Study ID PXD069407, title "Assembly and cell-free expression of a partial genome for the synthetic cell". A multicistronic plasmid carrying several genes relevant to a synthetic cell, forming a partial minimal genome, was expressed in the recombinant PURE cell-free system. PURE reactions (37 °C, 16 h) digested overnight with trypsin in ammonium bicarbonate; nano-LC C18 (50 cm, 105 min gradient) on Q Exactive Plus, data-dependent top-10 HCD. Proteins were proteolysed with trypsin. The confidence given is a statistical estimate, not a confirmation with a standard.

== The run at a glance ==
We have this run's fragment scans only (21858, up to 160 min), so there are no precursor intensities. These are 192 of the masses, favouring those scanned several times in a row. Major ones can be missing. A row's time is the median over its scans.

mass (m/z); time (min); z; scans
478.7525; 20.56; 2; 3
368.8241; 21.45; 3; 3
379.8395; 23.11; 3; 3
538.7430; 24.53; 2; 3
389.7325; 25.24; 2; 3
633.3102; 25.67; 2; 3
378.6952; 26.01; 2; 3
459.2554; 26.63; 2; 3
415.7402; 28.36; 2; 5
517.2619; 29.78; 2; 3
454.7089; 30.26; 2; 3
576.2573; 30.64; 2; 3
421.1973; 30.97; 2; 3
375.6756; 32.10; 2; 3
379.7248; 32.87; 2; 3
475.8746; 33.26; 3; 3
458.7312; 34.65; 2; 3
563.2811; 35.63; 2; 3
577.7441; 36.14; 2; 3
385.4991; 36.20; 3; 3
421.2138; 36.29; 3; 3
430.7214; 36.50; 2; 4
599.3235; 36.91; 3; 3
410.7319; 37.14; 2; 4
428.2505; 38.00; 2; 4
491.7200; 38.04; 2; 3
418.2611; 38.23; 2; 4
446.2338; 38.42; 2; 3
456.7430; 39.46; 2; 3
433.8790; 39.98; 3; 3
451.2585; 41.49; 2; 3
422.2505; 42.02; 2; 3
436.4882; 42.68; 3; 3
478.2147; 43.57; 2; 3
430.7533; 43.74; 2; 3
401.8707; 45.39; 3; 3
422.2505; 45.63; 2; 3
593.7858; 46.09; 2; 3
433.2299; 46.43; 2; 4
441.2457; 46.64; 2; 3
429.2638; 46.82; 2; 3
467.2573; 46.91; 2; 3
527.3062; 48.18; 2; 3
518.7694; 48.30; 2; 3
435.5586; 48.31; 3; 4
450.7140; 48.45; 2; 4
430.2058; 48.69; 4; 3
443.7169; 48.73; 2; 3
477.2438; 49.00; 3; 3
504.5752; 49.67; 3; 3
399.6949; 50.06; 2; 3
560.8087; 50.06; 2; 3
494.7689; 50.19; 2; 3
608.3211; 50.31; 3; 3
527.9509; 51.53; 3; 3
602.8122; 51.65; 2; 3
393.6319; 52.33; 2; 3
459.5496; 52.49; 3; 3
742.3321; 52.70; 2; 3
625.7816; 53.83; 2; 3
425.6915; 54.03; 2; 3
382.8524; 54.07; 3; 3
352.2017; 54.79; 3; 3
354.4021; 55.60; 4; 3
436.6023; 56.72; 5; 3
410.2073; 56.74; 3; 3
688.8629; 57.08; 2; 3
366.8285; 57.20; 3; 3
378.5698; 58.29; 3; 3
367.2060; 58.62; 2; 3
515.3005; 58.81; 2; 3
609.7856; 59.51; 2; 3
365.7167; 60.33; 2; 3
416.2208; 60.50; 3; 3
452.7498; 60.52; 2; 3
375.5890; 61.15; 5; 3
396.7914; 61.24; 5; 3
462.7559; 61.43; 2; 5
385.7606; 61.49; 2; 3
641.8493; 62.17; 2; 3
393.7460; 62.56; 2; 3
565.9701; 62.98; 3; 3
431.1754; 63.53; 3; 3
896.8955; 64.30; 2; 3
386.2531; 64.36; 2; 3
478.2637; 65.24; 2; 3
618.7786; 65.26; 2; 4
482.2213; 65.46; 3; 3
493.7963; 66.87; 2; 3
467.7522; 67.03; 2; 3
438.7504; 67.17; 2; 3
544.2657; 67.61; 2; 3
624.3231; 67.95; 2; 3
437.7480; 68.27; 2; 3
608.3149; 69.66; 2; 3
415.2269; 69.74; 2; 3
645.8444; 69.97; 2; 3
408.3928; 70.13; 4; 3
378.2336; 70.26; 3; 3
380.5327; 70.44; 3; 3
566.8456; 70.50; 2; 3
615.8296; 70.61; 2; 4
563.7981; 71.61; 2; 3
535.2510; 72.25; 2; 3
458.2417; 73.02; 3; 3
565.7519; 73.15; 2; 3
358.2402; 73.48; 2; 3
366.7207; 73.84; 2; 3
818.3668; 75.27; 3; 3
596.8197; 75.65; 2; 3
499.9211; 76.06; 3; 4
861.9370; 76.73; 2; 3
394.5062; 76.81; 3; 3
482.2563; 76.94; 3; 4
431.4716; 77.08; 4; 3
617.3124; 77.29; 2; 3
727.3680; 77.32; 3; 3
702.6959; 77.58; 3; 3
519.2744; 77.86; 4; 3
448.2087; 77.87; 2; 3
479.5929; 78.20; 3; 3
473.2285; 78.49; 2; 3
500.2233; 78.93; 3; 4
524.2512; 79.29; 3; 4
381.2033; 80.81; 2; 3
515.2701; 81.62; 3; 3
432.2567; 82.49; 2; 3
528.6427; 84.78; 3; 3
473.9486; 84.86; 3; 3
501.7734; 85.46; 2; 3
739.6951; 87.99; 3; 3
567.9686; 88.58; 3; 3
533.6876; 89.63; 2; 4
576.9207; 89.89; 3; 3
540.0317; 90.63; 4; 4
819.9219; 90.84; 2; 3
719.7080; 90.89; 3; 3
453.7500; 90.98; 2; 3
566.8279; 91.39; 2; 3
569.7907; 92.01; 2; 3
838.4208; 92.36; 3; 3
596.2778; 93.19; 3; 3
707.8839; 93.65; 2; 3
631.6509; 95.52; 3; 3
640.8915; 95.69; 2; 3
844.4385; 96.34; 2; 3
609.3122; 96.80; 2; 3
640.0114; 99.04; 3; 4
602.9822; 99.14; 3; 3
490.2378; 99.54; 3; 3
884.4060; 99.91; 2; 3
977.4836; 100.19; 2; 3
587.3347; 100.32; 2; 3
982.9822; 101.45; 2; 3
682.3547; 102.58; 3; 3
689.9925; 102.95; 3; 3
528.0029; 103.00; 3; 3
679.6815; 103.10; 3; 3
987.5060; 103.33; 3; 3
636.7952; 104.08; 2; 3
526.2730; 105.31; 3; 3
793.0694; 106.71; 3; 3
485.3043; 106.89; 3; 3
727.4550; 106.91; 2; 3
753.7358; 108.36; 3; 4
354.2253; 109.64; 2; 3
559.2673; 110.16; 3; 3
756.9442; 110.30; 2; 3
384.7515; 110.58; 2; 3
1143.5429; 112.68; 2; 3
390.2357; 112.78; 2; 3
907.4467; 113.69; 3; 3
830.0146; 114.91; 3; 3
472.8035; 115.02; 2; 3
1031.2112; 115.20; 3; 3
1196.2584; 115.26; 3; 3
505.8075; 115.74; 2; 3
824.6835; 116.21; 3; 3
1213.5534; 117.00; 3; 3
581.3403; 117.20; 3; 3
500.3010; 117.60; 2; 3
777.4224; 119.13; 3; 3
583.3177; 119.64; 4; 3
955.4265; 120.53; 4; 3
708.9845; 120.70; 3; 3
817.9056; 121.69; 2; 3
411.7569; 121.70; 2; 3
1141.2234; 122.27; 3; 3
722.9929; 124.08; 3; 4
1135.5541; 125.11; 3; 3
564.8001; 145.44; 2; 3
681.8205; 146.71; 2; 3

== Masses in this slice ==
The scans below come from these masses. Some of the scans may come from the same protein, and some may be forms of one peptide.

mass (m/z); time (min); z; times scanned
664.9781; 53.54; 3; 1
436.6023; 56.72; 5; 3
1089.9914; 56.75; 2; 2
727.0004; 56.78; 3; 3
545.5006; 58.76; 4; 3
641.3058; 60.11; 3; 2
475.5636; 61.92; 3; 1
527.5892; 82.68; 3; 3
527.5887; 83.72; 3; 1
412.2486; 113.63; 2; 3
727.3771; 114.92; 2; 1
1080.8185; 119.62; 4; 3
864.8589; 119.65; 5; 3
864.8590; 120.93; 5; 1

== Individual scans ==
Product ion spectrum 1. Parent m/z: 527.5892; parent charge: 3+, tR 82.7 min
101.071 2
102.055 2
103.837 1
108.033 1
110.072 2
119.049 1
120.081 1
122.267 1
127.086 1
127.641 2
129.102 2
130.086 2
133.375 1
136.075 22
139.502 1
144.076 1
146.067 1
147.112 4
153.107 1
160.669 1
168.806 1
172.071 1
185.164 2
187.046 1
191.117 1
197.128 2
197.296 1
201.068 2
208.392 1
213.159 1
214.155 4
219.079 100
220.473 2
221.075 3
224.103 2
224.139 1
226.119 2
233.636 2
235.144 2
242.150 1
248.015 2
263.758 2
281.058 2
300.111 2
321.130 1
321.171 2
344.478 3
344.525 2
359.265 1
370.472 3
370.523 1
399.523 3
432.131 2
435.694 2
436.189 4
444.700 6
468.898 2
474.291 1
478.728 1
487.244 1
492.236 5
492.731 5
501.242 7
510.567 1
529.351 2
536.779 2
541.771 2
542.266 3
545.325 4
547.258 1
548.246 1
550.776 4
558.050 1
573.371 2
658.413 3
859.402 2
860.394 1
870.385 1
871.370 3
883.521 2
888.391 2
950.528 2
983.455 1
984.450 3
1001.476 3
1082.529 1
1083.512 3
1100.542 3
ID: QLAHDGHELVYVPC
Estimated confidence: 0.75
Source protein: Glycerol-3-phosphate acyltransferase (plsB, P0A7A7, Escherichia coli), if the peptide is right
Explained peaks:
- 219.079: y2
- 136.075: imm. Y
- 501.242: b9++
- 444.700: b8++
- 492.731: b9-NH3++
- 492.236: b9-H2O++
- 436.189: b8-NH3++
- 214.155: a2
- 550.776: b10++
- 871.370: b8-NH3
- 984.450: b9-NH3
- 1100.542: b10
- 1083.512: b10-NH3
- 542.266: b10-NH3++
- 1001.476: b9
- 435.694: b8-H2O++
- 888.391: b8
- 110.072: imm. H
- 101.071: a1
- 102.055: imm. E
- 197.128: int(VP)
- 201.068: y2-H2O
- 541.771: b10-H2O++
- 185.164: int(LV-CO)
- 242.150: b2
- 1082.529: b10-H2O
- 548.246: b5-NH3
- 860.394: a8
- 547.258: b5-H2O
- 224.139: b2-H2O
- 870.385: b8-H2O
- 213.159: int(LV)

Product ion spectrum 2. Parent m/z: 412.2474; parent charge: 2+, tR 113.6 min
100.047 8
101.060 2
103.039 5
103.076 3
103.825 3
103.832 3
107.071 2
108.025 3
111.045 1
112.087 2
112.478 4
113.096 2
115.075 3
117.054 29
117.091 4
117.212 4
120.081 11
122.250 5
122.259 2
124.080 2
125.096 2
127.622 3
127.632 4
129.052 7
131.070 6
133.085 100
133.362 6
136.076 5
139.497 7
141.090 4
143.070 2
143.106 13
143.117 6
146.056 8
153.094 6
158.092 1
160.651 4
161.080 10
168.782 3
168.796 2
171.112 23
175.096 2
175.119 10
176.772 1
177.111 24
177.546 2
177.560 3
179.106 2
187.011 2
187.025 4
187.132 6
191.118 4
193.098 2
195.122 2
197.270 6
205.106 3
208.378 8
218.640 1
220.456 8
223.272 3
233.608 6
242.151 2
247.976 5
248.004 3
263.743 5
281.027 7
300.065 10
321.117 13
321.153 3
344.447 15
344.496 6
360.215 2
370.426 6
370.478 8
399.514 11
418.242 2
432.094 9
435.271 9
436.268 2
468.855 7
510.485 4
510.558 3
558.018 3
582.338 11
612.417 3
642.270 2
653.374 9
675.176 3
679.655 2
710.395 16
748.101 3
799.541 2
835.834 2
ID: LGAFFIR
Estimated confidence: 0.90
Source protein: Glycerol-3-phosphate acyltransferase (plsB, P0A7A7, Escherichia coli)
Explained peaks:
- 171.112: b2
- 710.395: y6
- 582.338: y4
- 120.081: imm. F
- 175.119: y1
- 653.374: y5
- 435.271: y3
- 143.117: a2
- 418.242: y3-NH3
- 242.151: b3
- 112.087: imm. R-NH3
- 158.092: y1-NH3

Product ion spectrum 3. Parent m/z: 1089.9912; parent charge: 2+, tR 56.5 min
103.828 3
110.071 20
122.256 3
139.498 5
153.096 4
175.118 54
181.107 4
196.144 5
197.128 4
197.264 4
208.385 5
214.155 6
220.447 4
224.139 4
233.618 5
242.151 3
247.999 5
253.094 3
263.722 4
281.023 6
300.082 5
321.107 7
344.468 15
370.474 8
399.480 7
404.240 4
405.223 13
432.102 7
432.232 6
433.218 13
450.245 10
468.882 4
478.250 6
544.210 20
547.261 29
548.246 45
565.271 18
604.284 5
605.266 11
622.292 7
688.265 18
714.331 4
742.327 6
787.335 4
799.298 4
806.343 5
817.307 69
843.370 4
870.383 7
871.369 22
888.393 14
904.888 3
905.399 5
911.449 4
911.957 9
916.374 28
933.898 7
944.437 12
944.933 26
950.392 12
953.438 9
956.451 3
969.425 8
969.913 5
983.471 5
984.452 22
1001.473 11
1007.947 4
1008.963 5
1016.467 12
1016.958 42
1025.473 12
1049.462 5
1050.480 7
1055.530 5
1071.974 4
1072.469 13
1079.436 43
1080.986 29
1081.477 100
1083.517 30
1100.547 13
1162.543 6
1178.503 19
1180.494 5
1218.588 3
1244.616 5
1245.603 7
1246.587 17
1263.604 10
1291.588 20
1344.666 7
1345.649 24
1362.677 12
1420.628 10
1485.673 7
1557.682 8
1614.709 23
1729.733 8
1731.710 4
ID: QLAHDGHELVYVPC(+305.07)HR
Estimated confidence: 0.85
Source protein: Glycerol-3-phosphate acyltransferase (plsB, P0A7A7, Escherichia coli)
Explained peaks:
- 1081.477: p-NH3++
- 817.307: y4
- 175.118: y1
- 548.246: b5-NH3
- 1079.436: y6
- 1016.958: y15-H2O++
- 1083.517: b10-NH3
- 1080.986: p-H2O++
- 547.261: b5-H2O
- 916.374: y5
- 1345.649: b12-NH3
- 1614.709: y11
- 871.369: b8-NH3
- 984.452: b9-NH3
- 110.071: imm. H
- 1291.588: y8
- 1178.503: y7
- 565.271: b5
- 1246.587: b11-NH3
- 888.393: b8
- 433.218: b4-NH3
- 1100.547: b10
- 1362.677: b12
- 605.266: b6-NH3
- 1001.473: b9
- 1420.628: y9
- 450.245: b4
- 1263.604: b11
- 1729.733: y12
- 969.425: y14++
- 1557.682: y10
- 870.383: b8-H2O
- 933.898: y13++
- 622.292: b6
- 1344.666: b12-H2O
- 1245.603: b11-H2O
- 742.327: b7-NH3
- 432.232: b4-H2O
- 214.155: a2
- 983.471: b9-H2O
- 604.284: b6-H2O
- 224.139: b2-H2O
- 799.298: y4-H2O
- 197.128: int(VP)
- 253.094: int(HD)
- 242.151: b2

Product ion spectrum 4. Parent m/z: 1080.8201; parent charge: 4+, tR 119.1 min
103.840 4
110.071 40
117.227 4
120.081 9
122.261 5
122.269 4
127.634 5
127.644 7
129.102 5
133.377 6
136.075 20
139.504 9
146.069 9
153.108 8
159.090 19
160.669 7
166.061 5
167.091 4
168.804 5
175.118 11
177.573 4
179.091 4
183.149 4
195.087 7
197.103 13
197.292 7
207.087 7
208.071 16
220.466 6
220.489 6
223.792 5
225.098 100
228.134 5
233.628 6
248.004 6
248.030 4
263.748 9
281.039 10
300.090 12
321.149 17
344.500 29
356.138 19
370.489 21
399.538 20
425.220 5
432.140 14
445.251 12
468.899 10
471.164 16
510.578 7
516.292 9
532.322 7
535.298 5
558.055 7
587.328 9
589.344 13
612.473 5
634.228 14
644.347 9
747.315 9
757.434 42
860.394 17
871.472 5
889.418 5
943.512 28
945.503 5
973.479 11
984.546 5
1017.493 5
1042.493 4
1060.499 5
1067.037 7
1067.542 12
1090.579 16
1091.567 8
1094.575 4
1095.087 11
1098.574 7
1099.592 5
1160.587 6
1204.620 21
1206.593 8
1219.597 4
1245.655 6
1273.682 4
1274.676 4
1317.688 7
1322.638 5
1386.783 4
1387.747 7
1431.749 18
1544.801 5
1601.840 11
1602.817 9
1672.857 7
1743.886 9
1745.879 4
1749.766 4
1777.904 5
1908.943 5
ID: SHMDYLLLSYVLYHQGLVPPHIAAGINLNFWPAGPIFR
Estimated confidence: 0.99
Source protein: Glycerol-3-phosphate acyltransferase (plsB, P0A7A7, Escherichia coli)
Explained peaks:
- 225.098: b2
- 757.434: y7
- 110.071: imm. H
- 943.512: y8
- 1204.620: y10
- 136.075: imm. Y
- 159.090: imm. W
- 356.138: b3
- 1431.749: y12
- 860.394: b7
- 471.164: b4
- 1090.579: y9
- 634.228: b5
- 197.103: a2
- 589.344: y5
- 445.251: int(PPHI)
- 1067.542: b18++ M+1
- 175.118: y1
- 1601.840: y14
- 973.479: b8
- 747.315: b6
- 587.328: int(PPHIAA)
- 120.081: imm. F
- 516.292: int(PPHIA)
- 532.322: y4
- 207.087: b2-H2O
- 1067.037: b18++
- 1322.638: b11
- 1060.499: b9
- 228.134: int(IN)
- 1042.493: b9-H2O

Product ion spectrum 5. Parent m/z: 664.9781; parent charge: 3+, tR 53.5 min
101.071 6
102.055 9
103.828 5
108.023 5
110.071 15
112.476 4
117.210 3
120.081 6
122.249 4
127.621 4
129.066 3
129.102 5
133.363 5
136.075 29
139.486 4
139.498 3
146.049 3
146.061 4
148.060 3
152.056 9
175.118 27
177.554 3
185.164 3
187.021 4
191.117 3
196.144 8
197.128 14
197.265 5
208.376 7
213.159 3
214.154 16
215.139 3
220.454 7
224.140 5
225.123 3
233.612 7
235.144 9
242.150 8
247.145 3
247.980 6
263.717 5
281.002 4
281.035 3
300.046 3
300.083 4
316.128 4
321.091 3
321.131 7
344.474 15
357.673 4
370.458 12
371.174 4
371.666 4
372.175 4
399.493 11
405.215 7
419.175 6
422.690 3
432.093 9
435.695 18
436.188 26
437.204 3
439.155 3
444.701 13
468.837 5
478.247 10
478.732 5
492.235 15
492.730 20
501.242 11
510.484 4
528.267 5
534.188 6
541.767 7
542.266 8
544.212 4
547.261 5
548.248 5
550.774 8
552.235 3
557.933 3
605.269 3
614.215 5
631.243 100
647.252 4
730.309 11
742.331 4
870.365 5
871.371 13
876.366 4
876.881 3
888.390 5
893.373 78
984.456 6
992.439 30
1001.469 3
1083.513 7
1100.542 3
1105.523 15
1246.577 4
Against scan 3, the neutral mass is about 186.06 Da lighter. Recurring here: that scan's b2, b8, b9, b10 and y1. Shifted by that mass: that scan's y4 to 631.243, y5 to 730.309, y6 to 893.373, y7 to 992.439, y8 to 1105.523.
ID: QLAHDGHELVYVPC(+119.00)HR
Estimated confidence: 0.85
Source protein: Glycerol-3-phosphate acyltransferase (plsB, P0A7A7, Escherichia coli)
Explained peaks:
- 631.243: y4
- 893.373: y6
- 992.439: y7
- 136.075: imm. Y
- 175.118: y1
- 436.188: b8-NH3++
- 492.730: b9-NH3++
- 435.695: b8-H2O++
- 214.154: a2
- 492.235: b9-H2O++
- 110.071: imm. H
- 1105.523: y8
- 197.128: int(VP)
- 871.371: b8-NH3
- 444.701: b8++
- 501.242: b9++
- 730.309: y5
- 102.055: imm. E
- 542.266: b10-NH3++
- 550.774: b10++
- 242.150: b2
- 1083.513: b10-NH3
- 541.767: b10-H2O++
- 984.456: b9-NH3
- 101.071: a1
- 534.188: y3
- 614.215: y4-NH3
- 547.261: b5-H2O
- 548.248: b5-NH3
- 888.390: b8
- 224.140: b2-H2O
- 316.128: y4++
- 371.666: b7-NH3++
- 1246.577: b11-NH3
- 742.331: b7-NH3
- 371.174: b7-H2O++
- 1001.469: b9
- 1100.542: b10
- 225.123: b2-NH3
- 605.269: b6-NH3
- 185.164: int(LV-CO)
- 213.159: int(LV)
- 439.155: int(DGHE)

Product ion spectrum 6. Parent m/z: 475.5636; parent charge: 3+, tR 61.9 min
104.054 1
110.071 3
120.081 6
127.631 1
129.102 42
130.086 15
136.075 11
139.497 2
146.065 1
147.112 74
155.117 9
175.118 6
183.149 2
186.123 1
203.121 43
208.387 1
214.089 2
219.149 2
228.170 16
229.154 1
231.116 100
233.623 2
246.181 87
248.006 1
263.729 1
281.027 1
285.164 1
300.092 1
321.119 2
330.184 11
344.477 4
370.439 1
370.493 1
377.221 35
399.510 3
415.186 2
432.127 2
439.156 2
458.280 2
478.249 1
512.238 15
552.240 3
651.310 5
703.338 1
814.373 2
ID: DGHELVYVPCHR
Estimated confidence: 0.90
Source protein: Glycerol-3-phosphate acyltransferase (plsB, P0A7A7, Escherichia coli)
Explained peaks:
- 512.238: y4
- 136.075: imm. Y
- 175.118: y1
- 651.310: b6
- 552.240: b5
- 110.071: imm. H
- 814.373: b7
- 439.156: b4
- 415.186: y3

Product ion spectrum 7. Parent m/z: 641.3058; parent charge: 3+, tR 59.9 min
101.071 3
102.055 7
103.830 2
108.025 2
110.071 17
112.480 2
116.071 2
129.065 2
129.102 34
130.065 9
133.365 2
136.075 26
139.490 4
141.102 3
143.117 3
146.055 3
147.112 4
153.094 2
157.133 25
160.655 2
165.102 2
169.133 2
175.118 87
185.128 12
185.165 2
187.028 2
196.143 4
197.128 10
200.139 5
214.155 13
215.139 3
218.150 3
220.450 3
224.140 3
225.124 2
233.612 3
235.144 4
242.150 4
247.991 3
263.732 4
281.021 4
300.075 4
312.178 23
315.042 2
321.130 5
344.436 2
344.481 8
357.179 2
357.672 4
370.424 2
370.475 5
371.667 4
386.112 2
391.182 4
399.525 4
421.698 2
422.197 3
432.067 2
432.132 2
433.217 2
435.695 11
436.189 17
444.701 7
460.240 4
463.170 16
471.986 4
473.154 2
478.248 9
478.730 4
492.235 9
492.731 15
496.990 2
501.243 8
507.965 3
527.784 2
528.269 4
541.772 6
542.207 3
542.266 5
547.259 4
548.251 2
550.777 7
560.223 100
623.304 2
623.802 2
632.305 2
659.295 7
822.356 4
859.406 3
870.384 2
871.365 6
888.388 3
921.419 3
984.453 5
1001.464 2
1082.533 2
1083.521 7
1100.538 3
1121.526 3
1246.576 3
Relative to scan 5, the neutral mass is about 71.02 Da lighter. Recurring here: scan 5's b2, b8, b8++, b9, b9++, b10, b10++ and y1. Moved by the same mass: scan 5's y3 to 463.170, y4 to 560.223, y5 to 659.295, y6 to 822.356, y7 to 921.419.
ID: QLAHDGHELVYVPC(+47.98)HR
Estimated confidence: 0.90
Source protein: Glycerol-3-phosphate acyltransferase (plsB, P0A7A7, Escherichia coli)
Explained peaks:
- 560.223: y4
- 175.118: y1
- 136.075: imm. Y
- 157.133: int(LA-CO)
- 312.178: y2
- 110.071: imm. H
- 436.189: b8-NH3++
- 463.170: y3
- 492.731: b9-NH3++
- 214.155: a2
- 185.128: int(LA)
- 435.695: b8-H2O++
- 197.128: int(VP)
- 492.235: b9-H2O++
- 501.243: b9++
- 1083.521: b10-NH3
- 444.701: b8++
- 102.055: imm. E
- 550.777: b10++
- 659.295: y5
- 871.365: b8-NH3
- 541.772: b10-H2O++
- 542.266: b10-NH3++
- 984.453: b9-NH3
- 547.259: b5-H2O
- 371.667: b7-NH3++
- 822.356: y6
- 242.150: b2
- 224.140: b2-H2O
- 1246.576: b11-NH3
- 921.419: y7
- 1100.538: b10
- 888.388: b8
- 101.071: a1
- 632.305: b11++
- 1082.533: b10-H2O
- 386.112: int(PC(+47.98)H)
- 548.251: b5-NH3
- 1001.464: b9
- 623.802: b11-NH3++
- 623.304: b11-H2O++
- 433.217: b4-NH3
- 169.133: int(VP-CO)
- 870.384: b8-H2O
- 225.124: b2-NH3

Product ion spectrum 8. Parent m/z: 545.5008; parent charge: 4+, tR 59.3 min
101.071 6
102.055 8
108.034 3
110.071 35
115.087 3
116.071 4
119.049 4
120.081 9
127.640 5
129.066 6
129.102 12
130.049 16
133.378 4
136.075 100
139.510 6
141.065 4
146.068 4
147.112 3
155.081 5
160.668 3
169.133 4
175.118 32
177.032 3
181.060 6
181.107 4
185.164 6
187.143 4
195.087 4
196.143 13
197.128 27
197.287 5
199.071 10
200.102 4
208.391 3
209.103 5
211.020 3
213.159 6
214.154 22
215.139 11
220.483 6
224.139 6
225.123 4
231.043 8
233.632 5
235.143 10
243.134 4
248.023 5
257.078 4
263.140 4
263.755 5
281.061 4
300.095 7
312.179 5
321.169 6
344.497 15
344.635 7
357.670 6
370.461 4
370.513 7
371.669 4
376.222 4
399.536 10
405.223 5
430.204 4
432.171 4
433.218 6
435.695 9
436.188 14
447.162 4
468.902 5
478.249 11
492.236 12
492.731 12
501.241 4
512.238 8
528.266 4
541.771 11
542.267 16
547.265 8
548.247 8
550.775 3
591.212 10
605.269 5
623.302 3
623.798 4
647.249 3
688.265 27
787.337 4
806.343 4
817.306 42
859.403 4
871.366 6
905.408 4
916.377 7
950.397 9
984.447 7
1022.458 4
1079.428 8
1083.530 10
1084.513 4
ID: QLAHDGHELVYVPC(+305.07)HR
Estimated confidence: 0.40
Source protein: Glycerol-3-phosphate acyltransferase (plsB, P0A7A7, Escherichia coli), if the peptide is right
Explained peaks:
- 136.075: imm. Y
- 817.306: y4
- 110.071: imm. H
- 175.118: y1
- 197.128: int(VP)
- 214.154: a2
- 542.267: b10-NH3++
- 436.188: b8-NH3++
- 492.731: b9-NH3++
- 492.236: b9-H2O++
- 541.771: b10-H2O++
- 215.139: int(EL-CO)
- 1083.530: b10-NH3
- 235.143: int(VY-CO)
- 435.695: b8-H2O++
- 548.247: b5-NH3
- 547.265: b5-H2O
- 102.055: imm. E
- 1079.428: y6
- 984.447: b9-NH3
- 916.377: y5
- 213.159: int(LV)
- 871.366: b8-NH3
- 224.139: b2-H2O
- 185.164: int(LV-CO)
- 101.071: a1
- 433.218: b4-NH3
- 605.269: b6-NH3
- 209.103: int(AH)
- 312.179: y2
- 376.222: int(LVY)
- 371.669: b7-NH3++
- 501.241: b9++
- 169.133: int(VP-CO)
- 263.140: int(VY)
- 243.134: int(EL)
- 623.798: b11-NH3++
- 225.123: b2-NH3
- 181.107: int(AH-CO)
- 195.087: int(GH)
- 550.775: b10++
- 623.302: b11-H2O++

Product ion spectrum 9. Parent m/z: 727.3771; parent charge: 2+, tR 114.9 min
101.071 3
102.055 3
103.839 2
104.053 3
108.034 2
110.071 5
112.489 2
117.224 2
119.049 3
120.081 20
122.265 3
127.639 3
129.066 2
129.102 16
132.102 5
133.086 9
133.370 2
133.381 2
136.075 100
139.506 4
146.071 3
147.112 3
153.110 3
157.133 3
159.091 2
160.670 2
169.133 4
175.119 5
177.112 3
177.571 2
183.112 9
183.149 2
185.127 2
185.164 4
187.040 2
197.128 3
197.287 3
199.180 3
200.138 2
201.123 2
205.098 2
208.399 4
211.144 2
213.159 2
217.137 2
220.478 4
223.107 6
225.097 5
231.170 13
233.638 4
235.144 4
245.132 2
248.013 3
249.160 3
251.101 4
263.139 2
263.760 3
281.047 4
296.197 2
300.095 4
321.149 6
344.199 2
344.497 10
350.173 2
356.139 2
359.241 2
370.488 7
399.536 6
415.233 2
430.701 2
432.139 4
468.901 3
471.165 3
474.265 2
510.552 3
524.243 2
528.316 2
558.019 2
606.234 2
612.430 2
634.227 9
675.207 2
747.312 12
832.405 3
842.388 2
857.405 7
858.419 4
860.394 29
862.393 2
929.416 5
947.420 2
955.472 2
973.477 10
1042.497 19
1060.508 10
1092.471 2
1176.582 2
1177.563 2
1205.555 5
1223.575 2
Compared with scan 4, the neutral mass is about 2866.51 Da lighter. Recurring here: scan 4's b2, b3, b4, b5, b6, b7, b8 and b9.
ID: SHMDYLLLSYVL
Estimated confidence: 0.99
Source protein: Glycerol-3-phosphate acyltransferase (plsB, P0A7A7, Escherichia coli)
Explained peaks:
- 136.075: imm. Y
- 860.394: b7
- 1042.497: b9-H2O
- 231.170: y2
- 747.312: b6
- 973.477: b8
- 1060.508: b9
- 183.112: int(LS-H2O)
- 634.227: b5
- 223.107: int(SY-CO)
- 110.071: imm. H
- 132.102: y1
- 225.097: b2
- 1205.555: b10-H2O
- 235.144: int(YV-CO)
- 251.101: int(SY)
- 104.053: imm. M
- 471.165: b4
- 832.405: a7
- 213.159: y2-H2O
- 356.139: b3
- 350.173: int(SYV)
- 606.234: a5
- 842.388: b7-H2O
- 1223.575: b10
- 430.701: b7++
- 263.139: int(YV)
- 201.123: int(LS)
- 955.472: b8-H2O

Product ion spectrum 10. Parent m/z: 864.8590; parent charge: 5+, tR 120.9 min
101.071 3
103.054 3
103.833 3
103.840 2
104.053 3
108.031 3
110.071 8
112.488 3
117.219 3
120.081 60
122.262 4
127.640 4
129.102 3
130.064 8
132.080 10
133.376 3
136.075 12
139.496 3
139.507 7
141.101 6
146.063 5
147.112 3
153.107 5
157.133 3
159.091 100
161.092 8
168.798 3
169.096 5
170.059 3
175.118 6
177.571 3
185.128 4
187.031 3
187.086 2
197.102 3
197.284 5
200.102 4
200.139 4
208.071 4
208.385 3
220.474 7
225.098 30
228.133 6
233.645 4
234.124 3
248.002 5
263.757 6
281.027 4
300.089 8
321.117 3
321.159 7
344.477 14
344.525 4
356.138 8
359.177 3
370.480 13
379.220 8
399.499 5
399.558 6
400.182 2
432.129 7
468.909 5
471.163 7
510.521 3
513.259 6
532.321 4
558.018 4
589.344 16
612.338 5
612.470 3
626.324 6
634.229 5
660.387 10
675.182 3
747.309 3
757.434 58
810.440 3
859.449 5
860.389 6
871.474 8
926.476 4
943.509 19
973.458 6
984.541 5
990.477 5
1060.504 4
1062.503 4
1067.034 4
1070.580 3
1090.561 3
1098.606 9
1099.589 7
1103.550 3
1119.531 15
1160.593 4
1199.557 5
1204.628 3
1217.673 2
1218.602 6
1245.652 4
The same neutral mass as scan 4, at another charge, but 2 min later. The peaks in common include that scan's b9, b18++, y1, y4, y5, y7, y8 and y10.
ID: SHMDYLLLSYVLYHQGLVPPHIAAGINLNFWPAGPIFR
Estimated confidence: 0.90
Source protein: Glycerol-3-phosphate acyltransferase (plsB, P0A7A7, Escherichia coli)
Explained peaks:
- 159.091: imm. W
- 120.081: imm. F
- 757.434: y7
- 225.098: b2
- 943.509: y8
- 589.344: y5
- 136.075: imm. Y
- 660.387: y6
- 356.138: b3
- 110.071: imm. H
- 379.220: y7++
- 471.163: b4
- 860.389: b7
- 141.101: int(PA-CO)
- 228.133: int(IN)
- 175.118: y1
- 169.096: int(PA)
- 634.229: b5
- 185.128: int(IA)
- 1060.504: b9
- 532.321: y4
- 200.102: int(AAG)
- 1067.034: b18++
- 200.139: int(IN-CO)
- 926.476: y8-NH3
- 197.102: a2
- 104.053: imm. M
- 157.133: int(IA-CO)
- 747.309: b6
- 1204.628: y10
- 101.071: imm. Q

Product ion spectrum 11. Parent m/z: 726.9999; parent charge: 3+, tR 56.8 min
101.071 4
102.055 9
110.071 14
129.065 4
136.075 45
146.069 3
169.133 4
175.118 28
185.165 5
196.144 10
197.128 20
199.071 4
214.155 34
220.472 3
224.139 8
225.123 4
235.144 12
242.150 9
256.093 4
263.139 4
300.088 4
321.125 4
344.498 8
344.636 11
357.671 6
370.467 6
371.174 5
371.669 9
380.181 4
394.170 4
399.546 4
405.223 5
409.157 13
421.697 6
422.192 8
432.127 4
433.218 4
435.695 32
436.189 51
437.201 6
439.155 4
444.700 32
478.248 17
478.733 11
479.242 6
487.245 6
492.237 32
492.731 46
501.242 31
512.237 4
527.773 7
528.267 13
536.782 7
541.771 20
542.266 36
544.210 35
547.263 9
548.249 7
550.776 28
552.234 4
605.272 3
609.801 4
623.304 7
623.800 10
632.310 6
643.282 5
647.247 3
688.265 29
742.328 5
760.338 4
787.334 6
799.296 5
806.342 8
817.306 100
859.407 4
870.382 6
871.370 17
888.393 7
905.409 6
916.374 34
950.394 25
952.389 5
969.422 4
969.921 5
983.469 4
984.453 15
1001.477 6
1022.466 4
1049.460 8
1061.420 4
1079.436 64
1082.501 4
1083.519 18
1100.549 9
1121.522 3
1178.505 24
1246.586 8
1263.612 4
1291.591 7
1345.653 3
Same neutral mass as scan 3, in a different charge state and at about the same time. The peaks in common include scan 3's b11, y1, y4, y5, y6, y7, y8 and y14++.
ID: QLAHDGHELVYVPC(+305.07)HR
Estimated confidence: 0.85
Source protein: Glycerol-3-phosphate acyltransferase (plsB, P0A7A7, Escherichia coli)
Explained peaks:
- 817.306: y4
- 1079.436: y6
- 436.189: b8-NH3++
- 492.731: b9-NH3++
- 136.075: imm. Y
- 542.266: b10-NH3++
- 214.155: a2
- 916.374: y5
- 435.695: b8-H2O++
- 492.237: b9-H2O++
- 444.700: b8++
- 501.242: b9++
- 175.118: y1
- 550.776: b10++
- 1178.505: y7
- 197.128: int(VP)
- 541.771: b10-H2O++
- 1083.519: b10-NH3
- 871.370: b8-NH3
- 984.453: b9-NH3
- 110.071: imm. H
- 409.157: y4++
- 235.144: int(VY-CO)
- 623.800: b11-NH3++
- 547.263: b5-H2O
- 1100.549: b10
- 371.669: b7-NH3++
- 102.055: imm. E
- 242.150: b2
- 224.139: b2-H2O
- 1246.586: b11-NH3
- 623.304: b11-H2O++
- 888.393: b8
- 1291.591: y8
- 548.249: b5-NH3
- 632.310: b11++
- 1001.477: b9
- 870.382: b8-H2O
- 799.296: y4-H2O
- 969.921: y14++ M+1
- 742.328: b7-NH3
- 371.174: b7-H2O++
- 1263.612: b11
- 433.218: b4-NH3
- 380.181: b7++
- 439.155: int(DGHE)
- 225.123: b2-NH3
- 169.133: int(VP-CO)
- 983.469: b9-H2O
- 101.071: a1
- 263.139: int(VY)
- 969.422: y14++
- 605.272: b6-NH3
- 1345.653: b12-NH3

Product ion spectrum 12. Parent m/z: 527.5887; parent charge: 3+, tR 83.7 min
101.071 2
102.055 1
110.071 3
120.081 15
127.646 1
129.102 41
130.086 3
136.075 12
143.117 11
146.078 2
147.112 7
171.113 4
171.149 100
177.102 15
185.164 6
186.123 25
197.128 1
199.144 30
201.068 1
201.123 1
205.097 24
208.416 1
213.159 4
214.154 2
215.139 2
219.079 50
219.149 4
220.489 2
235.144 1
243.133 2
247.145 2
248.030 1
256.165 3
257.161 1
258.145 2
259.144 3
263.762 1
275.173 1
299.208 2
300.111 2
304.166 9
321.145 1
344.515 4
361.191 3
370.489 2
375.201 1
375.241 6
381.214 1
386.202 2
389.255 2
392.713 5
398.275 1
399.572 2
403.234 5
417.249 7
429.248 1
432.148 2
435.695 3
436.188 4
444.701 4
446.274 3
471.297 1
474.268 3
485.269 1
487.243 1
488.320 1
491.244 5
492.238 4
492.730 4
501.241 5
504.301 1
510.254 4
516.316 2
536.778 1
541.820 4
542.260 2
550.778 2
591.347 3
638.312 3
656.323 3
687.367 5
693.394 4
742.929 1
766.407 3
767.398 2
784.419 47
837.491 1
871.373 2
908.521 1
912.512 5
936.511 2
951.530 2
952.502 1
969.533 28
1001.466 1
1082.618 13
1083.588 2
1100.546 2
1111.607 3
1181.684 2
ID: not identified

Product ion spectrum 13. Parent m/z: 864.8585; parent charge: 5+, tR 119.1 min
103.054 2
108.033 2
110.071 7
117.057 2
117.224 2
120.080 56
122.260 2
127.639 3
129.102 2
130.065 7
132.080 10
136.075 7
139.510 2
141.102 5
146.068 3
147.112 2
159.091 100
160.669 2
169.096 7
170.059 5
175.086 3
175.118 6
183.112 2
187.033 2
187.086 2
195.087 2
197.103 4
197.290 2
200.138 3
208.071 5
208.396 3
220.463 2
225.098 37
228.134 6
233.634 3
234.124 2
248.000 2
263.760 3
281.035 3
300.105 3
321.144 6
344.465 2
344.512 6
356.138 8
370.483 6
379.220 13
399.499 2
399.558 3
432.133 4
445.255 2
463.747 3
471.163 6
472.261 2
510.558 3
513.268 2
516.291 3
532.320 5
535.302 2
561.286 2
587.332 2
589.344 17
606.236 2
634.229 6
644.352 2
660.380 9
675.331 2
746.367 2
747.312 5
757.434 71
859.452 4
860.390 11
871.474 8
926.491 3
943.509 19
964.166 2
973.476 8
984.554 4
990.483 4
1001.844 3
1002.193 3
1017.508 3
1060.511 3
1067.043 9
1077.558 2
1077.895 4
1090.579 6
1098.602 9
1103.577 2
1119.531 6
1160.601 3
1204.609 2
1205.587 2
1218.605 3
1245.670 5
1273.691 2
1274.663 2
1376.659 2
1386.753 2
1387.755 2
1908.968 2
The same precursor as scan 10, but 2 min earlier. Recurring here: scan 10's y1, y4, y5, y6, y7, y7++, y8 and y10.
ID: SHMDYLLLSYVLYHQGLVPPHIAAGINLNFWPAGPIFR
Estimated confidence: 0.99
Source protein: Glycerol-3-phosphate acyltransferase (plsB, P0A7A7, Escherichia coli)
Explained peaks:
- 159.091: imm. W
- 757.434: y7
- 120.080: imm. F
- 225.098: b2
- 943.509: y8
- 589.344: y5
- 379.220: y7++
- 860.390: b7
- 660.380: y6
- 1067.043: b18++
- 356.138: b3
- 973.476: b8
- 110.071: imm. H
- 136.075: imm. Y
- 169.096: int(PA)
- 228.134: int(IN)
- 471.163: b4
- 175.118: y1
- 1090.579: y9
- 634.229: b5
- 141.102: int(PA-CO)
- 747.312: b6
- 532.320: y4
- 197.103: a2
- 1077.895: b29+++ M+1
- 200.138: int(IN-CO)
- 463.747: y8-NH3++
- 926.491: y8-NH3
- 1001.844: b27+++
- 1017.508: b17++
- 1060.511: b9
- 516.291: int(PPHIA)
- 472.261: y8++
- 587.332: int(PPHIAA)
- 445.255: int(PPHI)
- 606.236: a5
- 1077.558: b29+++
- 1204.609: y10

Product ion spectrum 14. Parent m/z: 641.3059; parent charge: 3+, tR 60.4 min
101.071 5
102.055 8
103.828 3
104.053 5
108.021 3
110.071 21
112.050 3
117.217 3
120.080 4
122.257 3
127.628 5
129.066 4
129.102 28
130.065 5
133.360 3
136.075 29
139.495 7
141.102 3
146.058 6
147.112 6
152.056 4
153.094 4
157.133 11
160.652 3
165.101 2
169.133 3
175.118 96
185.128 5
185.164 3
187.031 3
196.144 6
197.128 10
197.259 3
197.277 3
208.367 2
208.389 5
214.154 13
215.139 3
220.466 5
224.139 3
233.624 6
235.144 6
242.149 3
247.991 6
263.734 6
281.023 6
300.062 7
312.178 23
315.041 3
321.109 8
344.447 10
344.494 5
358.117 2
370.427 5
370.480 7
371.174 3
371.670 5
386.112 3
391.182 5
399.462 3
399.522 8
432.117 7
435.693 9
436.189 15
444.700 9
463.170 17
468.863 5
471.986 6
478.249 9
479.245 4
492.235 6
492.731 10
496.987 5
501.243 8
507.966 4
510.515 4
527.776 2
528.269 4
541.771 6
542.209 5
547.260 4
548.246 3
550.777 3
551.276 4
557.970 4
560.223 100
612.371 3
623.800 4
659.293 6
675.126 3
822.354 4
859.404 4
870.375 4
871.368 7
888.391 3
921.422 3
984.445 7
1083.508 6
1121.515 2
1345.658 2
Same precursor as scan 7. The peaks in common include scan 7's b10++, y1, y2, y3, y4, y5, y6 and y7.
ID: QLAHDGHELVYVPC(+47.98)HR
Estimated confidence: 0.90
Source protein: Glycerol-3-phosphate acyltransferase (plsB, P0A7A7, Escherichia coli)
Explained peaks:
- 560.223: y4
- 175.118: y1
- 136.075: imm. Y
- 312.178: y2
- 110.071: imm. H
- 463.170: y3
- 436.189: b8-NH3++
- 214.154: a2
- 157.133: int(LA-CO)
- 197.128: int(VP)
- 492.731: b9-NH3++
- 444.700: b8++
- 435.693: b8-H2O++
- 102.055: imm. E
- 501.243: b9++
- 871.368: b8-NH3
- 984.445: b9-NH3
- 659.293: y5
- 492.235: b9-H2O++
- 541.771: b10-H2O++
- 101.071: a1
- 542.209: y4-H2O
- 185.128: int(LA)
- 371.670: b7-NH3++
- 822.354: y6
- 547.260: b5-H2O
- 870.375: b8-H2O
- 551.276: b10++ M+1
- 623.800: b11-NH3++
- 548.246: b5-NH3
- 224.139: b2-H2O
- 242.149: b2
- 888.391: b8
- 921.422: y7
- 550.777: b10++
- 371.174: b7-H2O++
- 169.133: int(VP-CO)
- 386.112: int(PC(+47.98)H)
- 1345.658: b12-NH3

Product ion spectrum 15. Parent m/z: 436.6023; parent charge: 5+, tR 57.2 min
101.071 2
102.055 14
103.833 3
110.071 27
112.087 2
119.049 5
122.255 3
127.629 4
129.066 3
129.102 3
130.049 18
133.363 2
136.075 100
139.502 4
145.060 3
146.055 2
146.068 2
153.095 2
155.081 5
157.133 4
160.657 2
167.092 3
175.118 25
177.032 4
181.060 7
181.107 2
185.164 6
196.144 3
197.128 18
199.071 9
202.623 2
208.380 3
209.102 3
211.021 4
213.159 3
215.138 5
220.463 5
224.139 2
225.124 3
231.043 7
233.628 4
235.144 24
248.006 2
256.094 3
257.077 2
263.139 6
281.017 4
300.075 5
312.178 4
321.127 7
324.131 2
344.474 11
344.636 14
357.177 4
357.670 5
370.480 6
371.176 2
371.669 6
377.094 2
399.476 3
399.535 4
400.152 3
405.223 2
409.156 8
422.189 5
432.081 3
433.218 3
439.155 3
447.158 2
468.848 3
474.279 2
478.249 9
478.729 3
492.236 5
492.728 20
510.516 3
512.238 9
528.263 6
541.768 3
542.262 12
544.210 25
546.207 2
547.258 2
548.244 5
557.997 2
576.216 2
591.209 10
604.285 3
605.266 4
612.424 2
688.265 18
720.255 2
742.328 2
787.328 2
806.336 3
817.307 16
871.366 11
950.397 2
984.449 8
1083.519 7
ID: QLAHDGHELVYVPC(+305.07)HR
Estimated confidence: 0.40
Source protein: Glycerol-3-phosphate acyltransferase (plsB, P0A7A7, Escherichia coli), if the peptide is right
Explained peaks:
- 136.075: imm. Y
- 110.071: imm. H
- 175.118: y1
- 235.144: int(VY-CO)
- 492.728: b9-NH3++
- 197.128: int(VP)
- 817.307: y4
- 102.055: imm. E
- 542.262: b10-NH3++
- 871.366: b8-NH3
- 409.156: y4++
- 984.449: b9-NH3
- 1083.519: b10-NH3
- 185.164: int(LV-CO)
- 371.669: b7-NH3++
- 263.139: int(VY)
- 492.236: b9-H2O++
- 548.244: b5-NH3
- 312.178: y2
- 605.266: b6-NH3
- 225.124: b2-NH3
- 213.159: int(LV)
- 541.768: b10-H2O++
- 433.218: b4-NH3
- 439.155: int(DGHE)
- 209.102: int(AH)
- 604.285: b6-H2O
- 371.176: b7-H2O++
- 324.131: int(AHD)
- 224.139: b2-H2O
- 547.258: b5-H2O
- 720.255: y3
- 181.107: int(AH-CO)
- 101.071: a1
- 112.087: imm. R-NH3
- 742.328: b7-NH3

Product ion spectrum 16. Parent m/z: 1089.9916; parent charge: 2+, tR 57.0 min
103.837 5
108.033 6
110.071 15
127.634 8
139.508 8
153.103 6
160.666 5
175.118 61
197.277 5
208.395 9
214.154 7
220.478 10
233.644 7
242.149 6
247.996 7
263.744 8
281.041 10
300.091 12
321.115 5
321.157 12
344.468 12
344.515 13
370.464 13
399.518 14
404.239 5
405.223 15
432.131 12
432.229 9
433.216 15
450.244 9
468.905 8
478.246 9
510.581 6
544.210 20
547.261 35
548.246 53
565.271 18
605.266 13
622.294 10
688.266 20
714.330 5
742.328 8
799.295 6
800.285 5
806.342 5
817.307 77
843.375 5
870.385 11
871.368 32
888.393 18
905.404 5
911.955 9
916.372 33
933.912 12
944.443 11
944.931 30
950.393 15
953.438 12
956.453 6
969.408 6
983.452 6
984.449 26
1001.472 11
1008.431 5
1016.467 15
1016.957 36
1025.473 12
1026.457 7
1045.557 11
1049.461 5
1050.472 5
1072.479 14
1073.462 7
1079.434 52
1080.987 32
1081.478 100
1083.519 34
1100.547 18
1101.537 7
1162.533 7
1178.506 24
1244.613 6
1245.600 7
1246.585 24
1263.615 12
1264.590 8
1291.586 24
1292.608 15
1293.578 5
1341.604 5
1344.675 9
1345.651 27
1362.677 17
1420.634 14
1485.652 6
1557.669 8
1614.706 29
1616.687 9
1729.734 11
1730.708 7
The same precursor as scan 3. Recurring here: that scan's y6, y7, y8, y9, y11, y12, y13++ and y14++.
ID: QLAHDGHELVYVPC(+305.07)HR
Estimated confidence: 0.85
Source protein: Glycerol-3-phosphate acyltransferase (plsB, P0A7A7, Escherichia coli)
Explained peaks:
- 1081.478: p-NH3++
- 817.307: y4
- 175.118: y1
- 548.246: b5-NH3
- 1079.434: y6
- 1016.957: y15-H2O++
- 547.261: b5-H2O
- 1083.519: b10-NH3
- 916.372: y5
- 1080.987: p-H2O++
- 871.368: b8-NH3
- 1614.706: y11
- 1345.651: b12-NH3
- 984.449: b9-NH3
- 1178.506: y7
- 1246.585: b11-NH3
- 1291.586: y8
- 565.271: b5
- 1100.547: b10
- 888.393: b8
- 1362.677: b12
- 433.216: b4-NH3
- 110.071: imm. H
- 1420.634: y9
- 605.266: b6-NH3
- 1263.615: b11
- 933.912: y13++
- 870.385: b8-H2O
- 1001.472: b9
- 1729.734: y12
- 622.294: b6
- 432.229: b4-H2O
- 1344.675: b12-H2O
- 450.244: b4
- 742.328: b7-NH3
- 1245.600: b11-H2O
- 214.154: a2
- 799.295: y4-H2O
- 242.149: b2
- 969.408: y14++
- 800.285: y4-NH3

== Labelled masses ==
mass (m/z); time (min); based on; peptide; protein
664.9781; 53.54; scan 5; QLAHDGHELVYVPC(+119.00)HR; plsB
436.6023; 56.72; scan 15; QLAHDGHELVYVPC(+305.07)HR (only a guess); plsB, if the peptide is right
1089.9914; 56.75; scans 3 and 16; QLAHDGHELVYVPC(+305.07)HR; plsB
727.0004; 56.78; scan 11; QLAHDGHELVYVPC(+305.07)HR; plsB
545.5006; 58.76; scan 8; QLAHDGHELVYVPC(+305.07)HR (only a guess); plsB, if the peptide is right
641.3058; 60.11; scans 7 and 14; QLAHDGHELVYVPC(+47.98)HR; plsB
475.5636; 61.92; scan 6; DGHELVYVPCHR; plsB
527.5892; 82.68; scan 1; QLAHDGHELVYVPC (uncertain); plsB, if the peptide is right
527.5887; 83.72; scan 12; unlabelled; -
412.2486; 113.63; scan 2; LGAFFIR; plsB
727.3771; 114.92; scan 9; SHMDYLLLSYVL; plsB
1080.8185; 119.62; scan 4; SHMDYLLLSYVLYHQGLVPPHIAAGINLNFWPAGPIFR; plsB
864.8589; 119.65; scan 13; SHMDYLLLSYVLYHQGLVPPHIAAGINLNFWPAGPIFR; plsB
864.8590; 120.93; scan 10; SHMDYLLLSYVLYHQGLVPPHIAAGINLNFWPAGPIFR; plsB

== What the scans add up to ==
- Scans 2, 3, 4, 5, 6, 7, 9, 10, 11, 13, 14 and 16: 5 peptides of Glycerol-3-phosphate acyltransferase (plsB, P0A7A7, Escherichia coli). These scans cover residues 292-345 and 347-353 of its 807 residues. Scans 1, 8 and 15 may belong here too.